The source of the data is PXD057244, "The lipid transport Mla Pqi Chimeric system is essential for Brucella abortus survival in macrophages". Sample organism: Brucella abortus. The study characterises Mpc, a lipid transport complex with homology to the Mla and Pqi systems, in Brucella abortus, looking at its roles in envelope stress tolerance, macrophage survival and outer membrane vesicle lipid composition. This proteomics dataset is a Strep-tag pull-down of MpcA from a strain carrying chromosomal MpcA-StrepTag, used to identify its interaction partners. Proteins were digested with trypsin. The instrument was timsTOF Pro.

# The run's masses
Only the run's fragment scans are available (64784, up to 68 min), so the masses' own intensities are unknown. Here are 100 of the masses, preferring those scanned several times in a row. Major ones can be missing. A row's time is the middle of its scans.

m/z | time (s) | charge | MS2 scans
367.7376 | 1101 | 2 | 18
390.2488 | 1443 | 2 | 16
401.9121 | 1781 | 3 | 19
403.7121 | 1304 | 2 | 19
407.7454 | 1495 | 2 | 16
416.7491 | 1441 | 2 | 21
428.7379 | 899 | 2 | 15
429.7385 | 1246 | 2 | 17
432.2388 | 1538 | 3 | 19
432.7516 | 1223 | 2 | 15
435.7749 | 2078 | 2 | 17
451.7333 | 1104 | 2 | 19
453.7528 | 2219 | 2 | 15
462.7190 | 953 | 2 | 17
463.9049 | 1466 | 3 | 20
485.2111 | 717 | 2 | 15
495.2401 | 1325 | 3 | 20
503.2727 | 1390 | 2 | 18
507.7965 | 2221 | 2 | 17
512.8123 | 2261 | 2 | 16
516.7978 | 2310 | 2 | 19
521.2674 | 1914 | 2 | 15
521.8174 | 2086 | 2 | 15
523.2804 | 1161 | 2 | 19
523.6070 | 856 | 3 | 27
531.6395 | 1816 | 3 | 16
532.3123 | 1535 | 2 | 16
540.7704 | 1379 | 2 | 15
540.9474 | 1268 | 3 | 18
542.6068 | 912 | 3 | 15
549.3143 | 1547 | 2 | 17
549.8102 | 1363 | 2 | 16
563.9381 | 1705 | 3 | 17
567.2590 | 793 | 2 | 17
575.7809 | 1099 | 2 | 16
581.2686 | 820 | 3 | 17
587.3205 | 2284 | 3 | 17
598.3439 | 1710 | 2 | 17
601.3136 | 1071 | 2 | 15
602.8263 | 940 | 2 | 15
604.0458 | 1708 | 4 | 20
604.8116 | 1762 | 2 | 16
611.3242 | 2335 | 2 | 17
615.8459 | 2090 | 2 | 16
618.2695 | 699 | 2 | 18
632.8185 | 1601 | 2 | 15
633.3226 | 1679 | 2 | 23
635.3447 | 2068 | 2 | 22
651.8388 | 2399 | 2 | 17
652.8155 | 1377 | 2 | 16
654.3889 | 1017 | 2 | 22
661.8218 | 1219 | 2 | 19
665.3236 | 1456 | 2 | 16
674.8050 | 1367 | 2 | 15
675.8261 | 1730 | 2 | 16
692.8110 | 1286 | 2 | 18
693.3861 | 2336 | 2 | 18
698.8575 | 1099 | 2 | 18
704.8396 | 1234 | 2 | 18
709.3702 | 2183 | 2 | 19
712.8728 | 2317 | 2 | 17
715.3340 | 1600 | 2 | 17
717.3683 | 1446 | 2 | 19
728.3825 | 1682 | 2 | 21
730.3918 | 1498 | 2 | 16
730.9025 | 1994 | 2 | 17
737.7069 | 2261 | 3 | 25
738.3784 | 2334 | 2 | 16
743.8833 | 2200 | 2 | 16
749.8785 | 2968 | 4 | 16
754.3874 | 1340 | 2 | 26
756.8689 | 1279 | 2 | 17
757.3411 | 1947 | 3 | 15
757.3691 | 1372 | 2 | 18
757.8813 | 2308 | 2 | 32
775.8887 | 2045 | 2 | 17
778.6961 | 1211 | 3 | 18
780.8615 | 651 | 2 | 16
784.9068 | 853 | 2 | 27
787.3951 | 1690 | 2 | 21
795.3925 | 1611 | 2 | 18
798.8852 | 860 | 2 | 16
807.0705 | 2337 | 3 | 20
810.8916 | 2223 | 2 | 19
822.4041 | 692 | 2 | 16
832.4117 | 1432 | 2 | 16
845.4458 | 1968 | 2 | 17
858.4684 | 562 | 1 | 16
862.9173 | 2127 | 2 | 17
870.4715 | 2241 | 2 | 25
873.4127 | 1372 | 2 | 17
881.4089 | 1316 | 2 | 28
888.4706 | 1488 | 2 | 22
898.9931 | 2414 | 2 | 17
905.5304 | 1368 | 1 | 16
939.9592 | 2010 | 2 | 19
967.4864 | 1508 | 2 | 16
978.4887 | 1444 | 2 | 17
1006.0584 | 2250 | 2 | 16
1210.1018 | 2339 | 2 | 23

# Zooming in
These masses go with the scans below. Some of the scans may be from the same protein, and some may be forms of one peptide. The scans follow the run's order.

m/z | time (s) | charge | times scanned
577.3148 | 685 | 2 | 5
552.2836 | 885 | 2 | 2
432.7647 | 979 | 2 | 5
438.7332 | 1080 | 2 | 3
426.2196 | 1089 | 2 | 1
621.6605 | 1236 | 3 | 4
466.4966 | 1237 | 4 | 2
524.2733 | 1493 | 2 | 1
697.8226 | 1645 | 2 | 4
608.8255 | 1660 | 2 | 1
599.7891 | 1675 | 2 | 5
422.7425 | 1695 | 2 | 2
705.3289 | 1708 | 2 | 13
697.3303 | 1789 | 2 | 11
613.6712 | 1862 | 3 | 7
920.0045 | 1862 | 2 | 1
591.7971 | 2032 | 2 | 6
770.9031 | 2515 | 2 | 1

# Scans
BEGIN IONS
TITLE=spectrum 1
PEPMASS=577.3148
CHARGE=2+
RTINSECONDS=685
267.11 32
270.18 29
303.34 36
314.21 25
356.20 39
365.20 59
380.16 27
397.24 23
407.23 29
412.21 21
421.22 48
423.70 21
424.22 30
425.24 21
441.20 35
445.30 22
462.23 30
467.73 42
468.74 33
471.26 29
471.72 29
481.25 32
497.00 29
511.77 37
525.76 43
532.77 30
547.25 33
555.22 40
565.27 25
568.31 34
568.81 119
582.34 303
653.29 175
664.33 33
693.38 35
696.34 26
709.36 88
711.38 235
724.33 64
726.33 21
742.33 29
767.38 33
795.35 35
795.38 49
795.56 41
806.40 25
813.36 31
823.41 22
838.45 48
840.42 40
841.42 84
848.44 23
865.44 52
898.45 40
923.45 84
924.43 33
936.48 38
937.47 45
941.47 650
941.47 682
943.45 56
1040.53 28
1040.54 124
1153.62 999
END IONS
Annotated peaks: y6 582.34, y7 711.38, y7^2+ 356.20, y8 840.42, y9 941.47, y10 1040.54, b3 314.21, b6 709.36, b8 865.44, b9 936.48, b9^2+ 468.74, y7-18 693.38, y8-17^2+ 412.21, y9-18 923.45, y9-17 924.43, y9-18^2+ 462.23, y10-18^2+ 511.77, b4-18 425.24, b8-18^2+ 424.22, precursor-18^2+ 568.31, precursor 1153.62, int(HGVA) 365.20
First choice: LVTEEHGVAAK
Certainty: almost certain, 99%
Protein: Ribonuclease D (rnd, Q57DZ9)

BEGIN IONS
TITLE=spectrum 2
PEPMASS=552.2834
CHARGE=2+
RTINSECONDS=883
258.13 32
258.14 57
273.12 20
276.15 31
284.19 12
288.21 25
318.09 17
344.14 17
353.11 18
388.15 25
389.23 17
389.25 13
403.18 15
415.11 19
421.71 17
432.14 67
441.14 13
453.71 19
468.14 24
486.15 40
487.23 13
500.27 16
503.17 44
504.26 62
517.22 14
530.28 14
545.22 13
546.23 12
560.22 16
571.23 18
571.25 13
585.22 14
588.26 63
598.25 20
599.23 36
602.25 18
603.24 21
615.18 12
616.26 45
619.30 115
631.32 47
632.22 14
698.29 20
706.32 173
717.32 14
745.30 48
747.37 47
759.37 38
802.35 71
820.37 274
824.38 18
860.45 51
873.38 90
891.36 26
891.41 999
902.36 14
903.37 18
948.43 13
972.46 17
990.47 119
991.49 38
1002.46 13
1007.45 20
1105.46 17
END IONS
Annotated peaks: y2 276.15, y3 389.23, y4 504.26, y5 619.30, y6 706.32, y7 820.37, y8 891.41, y9 990.47, y2-18 258.14, y7-18 802.35, y8-18 873.38, y9-18 972.46, y9-17^2+ 487.23, b7-17 698.29, int(ANS) 273.12, int(SDD) 318.09, int(DDI) 344.14, int(ANSD) 388.15, int(NSDD) 432.14
First choice: IVANSDDIEK
Certainty: almost certain, 99%
Protein: Ribonuclease D (rnd, Q57DZ9)

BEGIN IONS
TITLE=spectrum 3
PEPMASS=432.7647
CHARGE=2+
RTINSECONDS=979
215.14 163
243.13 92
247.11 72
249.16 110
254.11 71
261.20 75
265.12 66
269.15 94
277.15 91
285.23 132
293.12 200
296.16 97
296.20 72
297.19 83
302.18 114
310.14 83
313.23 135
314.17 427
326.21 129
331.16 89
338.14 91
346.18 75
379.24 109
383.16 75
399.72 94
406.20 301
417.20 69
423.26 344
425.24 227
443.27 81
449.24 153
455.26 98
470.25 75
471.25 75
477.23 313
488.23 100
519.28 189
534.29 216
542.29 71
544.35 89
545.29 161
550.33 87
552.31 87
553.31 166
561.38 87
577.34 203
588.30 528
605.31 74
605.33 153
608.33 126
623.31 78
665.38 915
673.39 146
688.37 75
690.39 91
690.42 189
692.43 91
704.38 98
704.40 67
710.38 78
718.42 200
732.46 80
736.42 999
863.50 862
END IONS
Annotated peaks: y3 423.26, y4 552.31, y5 665.38, y6 736.42, b3 313.23, b5 605.33, b6 718.42, y4-18 534.29, b3-17 296.20, b4-17 425.24, b5-17 588.30, a3 285.23, a6 690.42, int(ALE) 314.17, int(LEY) 406.20, int(LEYL) 519.28
First choice: KALEYLK
Certainty: almost certain, 99%
Protein: Large ribosomal subunit protein bL20 (rplT, Q57AE2)

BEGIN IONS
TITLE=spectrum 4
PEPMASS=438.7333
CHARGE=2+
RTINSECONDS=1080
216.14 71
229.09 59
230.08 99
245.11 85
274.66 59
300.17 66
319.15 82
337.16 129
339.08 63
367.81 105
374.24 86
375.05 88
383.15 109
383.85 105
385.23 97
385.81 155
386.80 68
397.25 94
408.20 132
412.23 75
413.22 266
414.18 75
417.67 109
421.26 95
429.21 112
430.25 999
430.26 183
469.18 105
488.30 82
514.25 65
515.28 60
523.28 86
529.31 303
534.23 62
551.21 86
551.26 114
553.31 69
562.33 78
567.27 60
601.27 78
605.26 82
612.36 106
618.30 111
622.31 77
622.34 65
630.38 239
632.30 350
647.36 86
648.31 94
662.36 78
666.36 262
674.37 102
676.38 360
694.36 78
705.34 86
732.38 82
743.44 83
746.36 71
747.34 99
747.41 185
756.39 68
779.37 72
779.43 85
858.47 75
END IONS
Annotated peaks: y4 430.25, y5 529.31, y6 676.38, y7 747.41, y4-18 412.23, y4-17 413.22, b4-18 429.21
First choice: EAFVPASR
Certainty: almost certain, 99%
Protein: Protein-L-isoaspartate O-methyltransferase (BruAb1_0953, Q57DG9)

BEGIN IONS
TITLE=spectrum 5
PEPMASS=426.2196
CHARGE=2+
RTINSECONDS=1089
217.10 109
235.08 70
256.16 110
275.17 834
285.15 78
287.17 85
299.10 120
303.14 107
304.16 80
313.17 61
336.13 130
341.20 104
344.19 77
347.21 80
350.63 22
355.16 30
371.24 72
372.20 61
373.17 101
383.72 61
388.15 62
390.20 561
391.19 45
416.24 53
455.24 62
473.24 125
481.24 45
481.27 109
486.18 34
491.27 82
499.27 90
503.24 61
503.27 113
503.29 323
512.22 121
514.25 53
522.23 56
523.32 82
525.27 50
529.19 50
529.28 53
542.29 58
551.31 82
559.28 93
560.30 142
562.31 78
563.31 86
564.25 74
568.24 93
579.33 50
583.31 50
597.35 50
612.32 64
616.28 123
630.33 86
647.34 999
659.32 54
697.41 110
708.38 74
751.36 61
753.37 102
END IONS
Annotated peaks: no assignments
First choice: unknown

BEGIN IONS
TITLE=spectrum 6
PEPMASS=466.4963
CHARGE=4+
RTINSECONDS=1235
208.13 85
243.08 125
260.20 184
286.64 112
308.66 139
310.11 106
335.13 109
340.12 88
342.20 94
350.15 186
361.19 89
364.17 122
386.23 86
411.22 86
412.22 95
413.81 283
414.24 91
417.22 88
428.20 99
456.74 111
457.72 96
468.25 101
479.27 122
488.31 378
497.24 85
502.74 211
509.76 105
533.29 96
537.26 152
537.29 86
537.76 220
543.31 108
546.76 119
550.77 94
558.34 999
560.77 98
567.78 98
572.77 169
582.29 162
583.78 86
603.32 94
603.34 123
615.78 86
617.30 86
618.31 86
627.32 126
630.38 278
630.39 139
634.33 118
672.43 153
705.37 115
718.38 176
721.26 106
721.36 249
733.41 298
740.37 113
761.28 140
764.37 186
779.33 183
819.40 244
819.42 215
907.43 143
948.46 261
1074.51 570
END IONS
Annotated peaks: y2 260.20, y4 488.31, y6 630.38, b6 634.33, b7 721.36, b7^2+ 361.19, b10^2+ 502.74, b13^2+ 617.30, b5-18 479.27, b6-18^2+ 308.66, b11-17 1074.51, b11-18^2+ 537.26, b12-18^2+ 572.77
First choice: SPKPSHSPEGSAAAADILK
Certainty: highly likely, 90%
Protein: Ribonuclease D (rnd, Q57DZ9)

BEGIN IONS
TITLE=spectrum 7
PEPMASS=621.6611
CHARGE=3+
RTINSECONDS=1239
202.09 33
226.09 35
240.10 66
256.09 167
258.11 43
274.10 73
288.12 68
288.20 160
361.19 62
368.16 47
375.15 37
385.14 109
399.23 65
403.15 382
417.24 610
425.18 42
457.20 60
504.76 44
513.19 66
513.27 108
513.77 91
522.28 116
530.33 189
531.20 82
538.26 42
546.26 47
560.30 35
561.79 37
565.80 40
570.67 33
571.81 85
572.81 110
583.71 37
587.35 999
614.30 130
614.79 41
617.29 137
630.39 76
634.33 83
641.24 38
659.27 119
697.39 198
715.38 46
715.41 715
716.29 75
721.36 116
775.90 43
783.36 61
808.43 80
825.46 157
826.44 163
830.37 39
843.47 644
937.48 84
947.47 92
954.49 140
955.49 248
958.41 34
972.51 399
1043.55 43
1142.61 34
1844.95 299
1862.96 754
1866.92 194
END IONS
The same neutral mass as scan 6, in a different charge state and at about the same time. The peaks in common include scan 6's b6, b7, b7^2+, b13^2+ and y6.
Annotated peaks: y6 630.39, y12 1142.61, y12^2+ 571.81, y16^2+ 775.90, y17^3+ 560.30, b6 634.33, b7 721.36, b7^2+ 361.19, b9 947.47, b11^2+ 546.26, b13^2+ 617.29, precursor 1862.96
First choice: SPKPSHSPEGSAAAADILK
Certainty: highly likely, 90%
Protein: Ribonuclease D (rnd, Q57DZ9)

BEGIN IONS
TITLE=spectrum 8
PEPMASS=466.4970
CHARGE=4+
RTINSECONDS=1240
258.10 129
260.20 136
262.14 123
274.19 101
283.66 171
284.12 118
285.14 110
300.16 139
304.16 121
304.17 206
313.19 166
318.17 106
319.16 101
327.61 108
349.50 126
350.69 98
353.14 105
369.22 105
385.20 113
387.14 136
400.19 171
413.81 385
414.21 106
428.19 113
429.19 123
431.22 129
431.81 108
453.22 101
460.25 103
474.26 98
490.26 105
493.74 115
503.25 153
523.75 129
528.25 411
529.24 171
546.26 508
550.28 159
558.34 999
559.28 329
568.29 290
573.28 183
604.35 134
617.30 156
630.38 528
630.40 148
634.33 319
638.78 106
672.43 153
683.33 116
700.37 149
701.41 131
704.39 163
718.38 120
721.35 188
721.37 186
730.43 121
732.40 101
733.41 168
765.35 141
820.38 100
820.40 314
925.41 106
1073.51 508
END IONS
Same neutral mass as scan 7, in a different charge state and at about the same time. Recurring here: that scan's b6, b7, b11^2+, b13^2+ and y6.
Annotated peaks: y2 260.20, y6 630.38, y7 701.41, b3 313.19, b6 634.33, b7 721.35, b11^2+ 546.26, b13^2+ 617.30, y15-18^2+ 718.38, b10-18^2+ 493.74, b11-18 1073.51, b12-17^2+ 573.28, int(PEG) 284.12, int(ADI) 300.16
First choice: SPKPSHSPEGSAAAADILK
Certainty: highly likely, 90%
Protein: Ribonuclease D (rnd, Q57DZ9)

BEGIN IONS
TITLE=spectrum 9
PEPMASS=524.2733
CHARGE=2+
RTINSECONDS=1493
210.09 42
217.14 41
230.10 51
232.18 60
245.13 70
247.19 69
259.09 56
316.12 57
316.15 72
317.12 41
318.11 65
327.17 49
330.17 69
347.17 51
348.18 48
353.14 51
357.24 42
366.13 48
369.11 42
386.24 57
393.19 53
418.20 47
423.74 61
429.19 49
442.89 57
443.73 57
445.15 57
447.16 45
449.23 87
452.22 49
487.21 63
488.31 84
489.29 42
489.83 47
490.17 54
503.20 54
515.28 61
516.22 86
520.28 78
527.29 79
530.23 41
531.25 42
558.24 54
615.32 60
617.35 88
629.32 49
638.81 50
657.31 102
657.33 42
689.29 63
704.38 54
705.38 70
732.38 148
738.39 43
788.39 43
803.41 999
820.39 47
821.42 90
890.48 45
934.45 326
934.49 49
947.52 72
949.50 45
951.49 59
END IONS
Annotated peaks: y4 488.31, y5 617.35, y6 732.38, y7 803.41, y8 934.45, b2 245.13, a2 217.14, int(MAD) 318.11, int(ADEE) 445.15, int(DEEI) 487.21
First choice: LMADEEIVK
Certainty: almost certain, 99%
Protein: Ribonuclease D (rnd, Q57DZ9)

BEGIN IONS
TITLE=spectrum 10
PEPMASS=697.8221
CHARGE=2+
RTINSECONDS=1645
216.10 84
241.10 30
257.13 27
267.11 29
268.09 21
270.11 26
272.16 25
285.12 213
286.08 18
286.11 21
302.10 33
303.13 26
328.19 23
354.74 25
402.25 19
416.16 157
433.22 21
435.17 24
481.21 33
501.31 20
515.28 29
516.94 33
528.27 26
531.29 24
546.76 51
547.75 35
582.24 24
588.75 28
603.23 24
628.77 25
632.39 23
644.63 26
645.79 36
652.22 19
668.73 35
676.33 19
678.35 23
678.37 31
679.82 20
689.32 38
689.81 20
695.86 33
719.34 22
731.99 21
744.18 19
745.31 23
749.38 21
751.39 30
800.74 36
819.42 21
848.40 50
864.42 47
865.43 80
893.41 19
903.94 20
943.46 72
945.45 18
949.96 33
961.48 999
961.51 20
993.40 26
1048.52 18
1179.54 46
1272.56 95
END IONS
Annotated peaks: y4 402.25, y5 531.29, y6 678.35, y7 749.38, y8 864.42, y9 961.48, y10^2+ 546.76, y11 1179.54, b2 216.10, b3 303.13, b9 993.40, y9-18 943.46, b3-18 285.12, b3-17 286.11, b4-18 416.16, precursor-17^2+ 689.32
First choice: NTSMPN[Deamidated]AFEGAVR
Certainty: almost certain, 99%
Protein: Large ribosomal subunit protein bL20 (rplT, Q57AE2)

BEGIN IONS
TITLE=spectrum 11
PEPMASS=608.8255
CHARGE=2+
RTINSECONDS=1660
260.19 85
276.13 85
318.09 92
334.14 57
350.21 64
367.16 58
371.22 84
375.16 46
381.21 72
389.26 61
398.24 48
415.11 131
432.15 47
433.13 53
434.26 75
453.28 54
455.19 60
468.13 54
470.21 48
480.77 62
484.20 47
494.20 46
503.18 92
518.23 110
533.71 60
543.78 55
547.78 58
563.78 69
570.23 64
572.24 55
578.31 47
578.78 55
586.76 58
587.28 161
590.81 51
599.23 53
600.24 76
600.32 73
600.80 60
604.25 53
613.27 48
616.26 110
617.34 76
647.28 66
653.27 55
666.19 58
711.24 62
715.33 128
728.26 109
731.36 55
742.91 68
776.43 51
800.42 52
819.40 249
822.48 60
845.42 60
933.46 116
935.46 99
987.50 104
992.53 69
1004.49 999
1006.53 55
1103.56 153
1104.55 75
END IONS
Relative to scan 2, this peptide measures about 113.08 Da heavier. Shifted by that mass: that scan's y4 to 617.34 (y5 here), y6 to 819.40 (y7 here), y7 to 933.46 (y8 here), y8 to 1004.49 (y9 here), y9 to 1103.56 (y10 here).
Annotated peaks: y2 260.19, y5 617.34, y7 819.40, y8 933.46, y9 1004.49, y10 1103.56, b4 398.24, b7 715.33, y3-18 371.22, y10-17^2+ 543.78, b4-17 381.21, precursor-17^2+ 600.32, int(SDD) 318.09
First choice: IVANSDDIEKI
Certainty: almost certain, 99%
Protein: Ribonuclease D (rnd, Q57DZ9)

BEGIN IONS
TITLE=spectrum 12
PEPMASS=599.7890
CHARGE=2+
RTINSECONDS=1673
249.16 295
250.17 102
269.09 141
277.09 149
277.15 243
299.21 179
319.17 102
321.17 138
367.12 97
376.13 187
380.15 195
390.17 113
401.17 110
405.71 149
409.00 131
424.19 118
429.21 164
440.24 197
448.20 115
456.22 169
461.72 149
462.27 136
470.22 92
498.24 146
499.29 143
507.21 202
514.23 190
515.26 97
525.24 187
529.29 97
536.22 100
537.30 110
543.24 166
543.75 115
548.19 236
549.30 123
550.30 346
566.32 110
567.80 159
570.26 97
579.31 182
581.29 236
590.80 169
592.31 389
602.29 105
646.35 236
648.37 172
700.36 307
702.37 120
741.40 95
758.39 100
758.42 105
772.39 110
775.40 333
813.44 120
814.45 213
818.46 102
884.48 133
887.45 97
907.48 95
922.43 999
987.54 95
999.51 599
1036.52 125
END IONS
Annotated peaks: y4 462.27, y5 549.30, y6 646.35, y7 775.40, y8 922.43, y8^2+ 461.72, b2 277.15, b3 424.19, a2 249.16, int(PSPF) 429.21
First choice: YIM[Oxidation]EPSPFAK
Certainty: highly likely, 90%
Protein: Protein-L-isoaspartate O-methyltransferase (BruAb1_0953, Q57DG9)

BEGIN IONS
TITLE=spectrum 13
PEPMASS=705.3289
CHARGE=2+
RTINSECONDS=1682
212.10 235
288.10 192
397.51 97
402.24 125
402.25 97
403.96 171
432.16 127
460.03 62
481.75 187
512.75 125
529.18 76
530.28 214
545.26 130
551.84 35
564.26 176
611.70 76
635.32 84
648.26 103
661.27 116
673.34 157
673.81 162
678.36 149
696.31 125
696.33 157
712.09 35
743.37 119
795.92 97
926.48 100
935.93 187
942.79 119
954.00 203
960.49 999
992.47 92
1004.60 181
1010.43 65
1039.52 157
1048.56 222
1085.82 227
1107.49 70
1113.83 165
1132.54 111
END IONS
Annotated peaks: y4 402.24, y6 678.36, y9 960.49, b6 661.27, y10-18^2+ 545.26, b4-18 432.16, precursor-18^2+ 696.33
First choice: NTSM[Oxidation]PNAFEGAVR
Certainty: highly likely, 90%
Protein: Large ribosomal subunit protein bL20 (rplT, Q57AE2)

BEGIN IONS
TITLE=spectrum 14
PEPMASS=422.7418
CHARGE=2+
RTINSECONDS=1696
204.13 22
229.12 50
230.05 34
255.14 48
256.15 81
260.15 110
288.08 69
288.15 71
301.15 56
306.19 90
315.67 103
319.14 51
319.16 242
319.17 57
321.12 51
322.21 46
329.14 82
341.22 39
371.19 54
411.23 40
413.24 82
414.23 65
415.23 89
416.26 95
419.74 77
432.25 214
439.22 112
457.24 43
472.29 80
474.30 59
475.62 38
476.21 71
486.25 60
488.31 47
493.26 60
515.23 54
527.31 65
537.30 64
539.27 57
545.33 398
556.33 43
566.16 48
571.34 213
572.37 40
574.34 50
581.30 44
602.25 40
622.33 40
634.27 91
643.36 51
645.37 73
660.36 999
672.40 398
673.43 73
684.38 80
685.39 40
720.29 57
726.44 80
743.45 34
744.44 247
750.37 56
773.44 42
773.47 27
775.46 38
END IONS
Annotated peaks: y2 204.13, y3 319.16, y4 432.25, y5 545.33, y6 660.36, y7 773.44, b4 413.24, y3-18 301.15, y5-18 527.31, precursor-17^2+ 414.23
First choice: ALDLIDGK
Certainty: almost certain, 99%
Protein: Ribonuclease D (rnd, Q57DZ9)

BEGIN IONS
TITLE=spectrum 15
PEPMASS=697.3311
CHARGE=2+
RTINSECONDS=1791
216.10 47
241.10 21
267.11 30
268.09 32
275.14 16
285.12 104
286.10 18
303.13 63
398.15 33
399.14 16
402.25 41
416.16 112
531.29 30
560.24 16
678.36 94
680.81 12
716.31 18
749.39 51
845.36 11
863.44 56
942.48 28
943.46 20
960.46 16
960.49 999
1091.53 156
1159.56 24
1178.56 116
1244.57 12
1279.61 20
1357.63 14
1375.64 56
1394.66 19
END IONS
Relative to scan 10, this peptide measures about 0.98 Da lighter. Recurring here: that scan's b2, b3, y4, y5, y6 and y7. Shifted by that mass: that scan's y8 to 863.44, y9 to 960.49, y11 to 1178.56.
Annotated peaks: y4 402.25, y5 531.29, y6 678.36, y7 749.39, y8 863.44, y9 960.49, y10 1091.53, y11 1178.56, y12 1279.61, b2 216.10, b3 303.13, b7 716.31, y9-18 942.48, y9-17 943.46, b3-18 285.12, b3-17 286.10, b4-18 416.16, b8-18 845.36, a3 275.14
First choice: NTSMPNAFEGAVR
Certainty: almost certain, 99%
Protein: Large ribosomal subunit protein bL20 (rplT, Q57AE2)

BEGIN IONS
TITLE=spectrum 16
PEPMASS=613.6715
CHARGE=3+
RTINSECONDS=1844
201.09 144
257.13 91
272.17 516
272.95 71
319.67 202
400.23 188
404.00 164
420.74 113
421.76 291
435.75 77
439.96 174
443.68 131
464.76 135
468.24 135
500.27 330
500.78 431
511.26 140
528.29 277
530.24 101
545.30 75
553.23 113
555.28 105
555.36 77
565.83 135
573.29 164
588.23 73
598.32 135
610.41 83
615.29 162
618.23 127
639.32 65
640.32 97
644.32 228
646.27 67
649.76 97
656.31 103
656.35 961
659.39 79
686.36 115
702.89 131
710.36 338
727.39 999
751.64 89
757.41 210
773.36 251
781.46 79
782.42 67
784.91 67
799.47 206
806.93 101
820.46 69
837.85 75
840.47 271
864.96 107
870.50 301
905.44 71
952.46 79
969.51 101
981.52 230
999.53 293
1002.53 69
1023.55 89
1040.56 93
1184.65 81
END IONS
Annotated peaks: y2 272.17, y3 400.23, y4 528.29, y5 656.35, y6 727.39, y7 840.47, y7^2+ 420.74, y8 969.51, y9 1040.56, y14^2+ 806.93, b6 686.36, b7 799.47, b8 870.50, b8^2+ 435.75, b9 999.53, b9^2+ 500.27, y4-17 511.26, y5-17 639.32, y6-17 710.36, b7-18 781.46, b7-17 782.42, b9-18 981.52, int(AE) 201.09
First choice: IIKDDTIAEIAQQQPR
Certainty: almost certain, 99%
Protein: Ribonuclease D (rnd, Q57DZ9)

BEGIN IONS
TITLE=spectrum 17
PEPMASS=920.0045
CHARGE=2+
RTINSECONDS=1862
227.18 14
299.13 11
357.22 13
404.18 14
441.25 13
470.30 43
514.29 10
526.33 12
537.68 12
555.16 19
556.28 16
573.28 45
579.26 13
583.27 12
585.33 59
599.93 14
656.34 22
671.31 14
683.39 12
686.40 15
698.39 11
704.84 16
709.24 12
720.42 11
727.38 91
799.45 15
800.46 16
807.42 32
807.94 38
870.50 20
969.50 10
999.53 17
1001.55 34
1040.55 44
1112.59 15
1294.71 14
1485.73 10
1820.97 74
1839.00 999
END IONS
The same neutral mass as scan 16, in a different charge state and at about the same time. The peaks in common include scan 16's b7, b8, b9, y5, y6, y8 and y9.
Annotated peaks: y5 656.34, y6 727.38, y8 969.50, y9 1040.55, b2 227.18, b4 470.30, b5 585.33, b7 799.45, b8 870.50, b9 999.53, b12-17 1294.71, precursor 1839.00
First choice: IIKDDTIAEIAQQQPR
Certainty: almost certain, 99%
Protein: Ribonuclease D (rnd, Q57DZ9)

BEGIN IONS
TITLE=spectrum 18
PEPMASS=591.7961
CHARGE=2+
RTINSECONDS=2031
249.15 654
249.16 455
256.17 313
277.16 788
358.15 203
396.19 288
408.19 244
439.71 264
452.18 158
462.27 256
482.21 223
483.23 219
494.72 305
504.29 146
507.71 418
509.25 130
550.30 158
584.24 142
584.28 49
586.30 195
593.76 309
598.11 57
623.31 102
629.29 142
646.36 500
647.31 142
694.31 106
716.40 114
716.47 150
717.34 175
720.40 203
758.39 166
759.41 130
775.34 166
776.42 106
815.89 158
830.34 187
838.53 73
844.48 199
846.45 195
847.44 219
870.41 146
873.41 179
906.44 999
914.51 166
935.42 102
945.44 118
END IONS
Relative to scan 12, the neutral mass is about 15.99 Da lighter. The peaks in common include that scan's b2, y4 and y6. Shifted by that mass: scan 12's b3 to 408.19, y8 to 906.44.
Annotated peaks: y4 462.27, y6 646.36, y8 906.44, b2 277.16, b3 408.19, a2 249.16, int(MEP) 358.15
First choice: YIMEPSPFAK
Certainty: highly likely, 90%
Protein: Protein-L-isoaspartate O-methyltransferase (BruAb1_0953, Q57DG9)

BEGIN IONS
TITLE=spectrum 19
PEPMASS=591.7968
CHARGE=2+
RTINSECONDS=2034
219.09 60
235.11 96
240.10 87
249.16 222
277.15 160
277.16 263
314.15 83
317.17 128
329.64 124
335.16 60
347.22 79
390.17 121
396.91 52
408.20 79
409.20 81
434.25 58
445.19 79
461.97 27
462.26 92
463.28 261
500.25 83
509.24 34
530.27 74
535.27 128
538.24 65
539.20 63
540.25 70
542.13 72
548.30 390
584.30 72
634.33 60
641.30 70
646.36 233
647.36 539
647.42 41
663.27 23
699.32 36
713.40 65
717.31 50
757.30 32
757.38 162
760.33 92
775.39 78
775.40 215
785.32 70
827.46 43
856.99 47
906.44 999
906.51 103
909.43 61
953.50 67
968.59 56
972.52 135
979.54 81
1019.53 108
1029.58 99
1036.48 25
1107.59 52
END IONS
Same precursor as scan 18 and at about the same time. Recurring here: scan 18's b2, b3, y4, y6 and y8.
Annotated peaks: y4 462.26, y6 646.36, y7 775.40, y8 906.44, y9 1019.53, b2 277.16, b3 408.20, b9 1036.48, y7-18 757.38, a2 249.16
First choice: YIMEPSPFAK
Certainty: almost certain, 99%
Protein: Protein-L-isoaspartate O-methyltransferase (BruAb1_0953, Q57DG9)

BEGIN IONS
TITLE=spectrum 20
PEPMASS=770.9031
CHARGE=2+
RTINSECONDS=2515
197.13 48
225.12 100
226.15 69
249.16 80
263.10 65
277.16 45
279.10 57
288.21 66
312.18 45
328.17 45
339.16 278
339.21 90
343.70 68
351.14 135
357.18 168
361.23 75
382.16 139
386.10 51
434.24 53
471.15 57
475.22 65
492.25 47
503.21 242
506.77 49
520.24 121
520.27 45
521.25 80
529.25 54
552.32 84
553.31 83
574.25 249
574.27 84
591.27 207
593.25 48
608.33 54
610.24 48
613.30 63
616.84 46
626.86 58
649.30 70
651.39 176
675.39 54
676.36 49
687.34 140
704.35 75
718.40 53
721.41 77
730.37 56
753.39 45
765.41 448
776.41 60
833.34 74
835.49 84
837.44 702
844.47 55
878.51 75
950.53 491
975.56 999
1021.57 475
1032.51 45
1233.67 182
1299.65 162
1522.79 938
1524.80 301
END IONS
Annotated peaks: y2 288.21, y4 552.32, y5 651.39, y7 837.44, y8 950.53, y9 1021.57, y11 1299.65, b3 357.18, b4 520.24, b5 591.27, b6 704.35, y3-17 434.24, b2-17 225.12, b3-18 339.16, b4-17 503.21, b5-17 574.25, b6-17 687.34, a4 492.25
First choice: QLDYALADVTYLR
Certainty: almost certain, 99%
Protein: Ribonuclease D (rnd, Q57DZ9)

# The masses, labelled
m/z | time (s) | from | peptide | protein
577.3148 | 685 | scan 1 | LVTEEHGVAAK | rnd
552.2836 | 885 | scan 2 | IVANSDDIEK | rnd
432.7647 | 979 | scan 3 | KALEYLK | rplT
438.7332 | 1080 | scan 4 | EAFVPASR | Protein-L-isoaspartate O-methyltransferase (Q57DG9)
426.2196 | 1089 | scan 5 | unknown | -
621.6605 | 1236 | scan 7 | SPKPSHSPEGSAAAADILK | rnd
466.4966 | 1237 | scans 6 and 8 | SPKPSHSPEGSAAAADILK | rnd
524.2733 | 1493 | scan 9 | LMADEEIVK | rnd
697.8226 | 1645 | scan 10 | NTSMPN[Deamidated]AFEGAVR | rplT
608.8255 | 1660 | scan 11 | IVANSDDIEKI | rnd
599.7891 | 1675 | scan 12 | YIM[Oxidation]EPSPFAK | Protein-L-isoaspartate O-methyltransferase (Q57DG9)
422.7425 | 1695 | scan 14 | ALDLIDGK | rnd
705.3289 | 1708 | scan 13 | NTSM[Oxidation]PNAFEGAVR | rplT
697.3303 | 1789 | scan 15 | NTSMPNAFEGAVR | rplT
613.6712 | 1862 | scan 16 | IIKDDTIAEIAQQQPR | rnd
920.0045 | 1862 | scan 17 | IIKDDTIAEIAQQQPR | rnd
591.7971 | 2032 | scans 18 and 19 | YIMEPSPFAK | Protein-L-isoaspartate O-methyltransferase (Q57DG9)
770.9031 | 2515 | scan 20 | QLDYALADVTYLR | rnd

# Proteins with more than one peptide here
- Scans 1, 2, 6, 7, 8, 9, 11, 14, 16, 17 and 20: 8 peptides of Ribonuclease D (rnd, Q57DZ9). These scans cover residues 68-76, 147-159, 236-251, 293-311, 316-337 and 361-368 of its 385 residues.
- Scans 3, 10, 13 and 15: 2 peptides of Large ribosomal subunit protein bL20 (rplT, Q57AE2). These scans cover residues 115-134 of its 134 residues.
- Scans 4, 12, 18 and 19: 2 peptides of Protein-L-isoaspartate O-methyltransferase (BruAb1_0953, Q57DG9). These scans cover residues 37-44 and 65-74 of its 222 residues.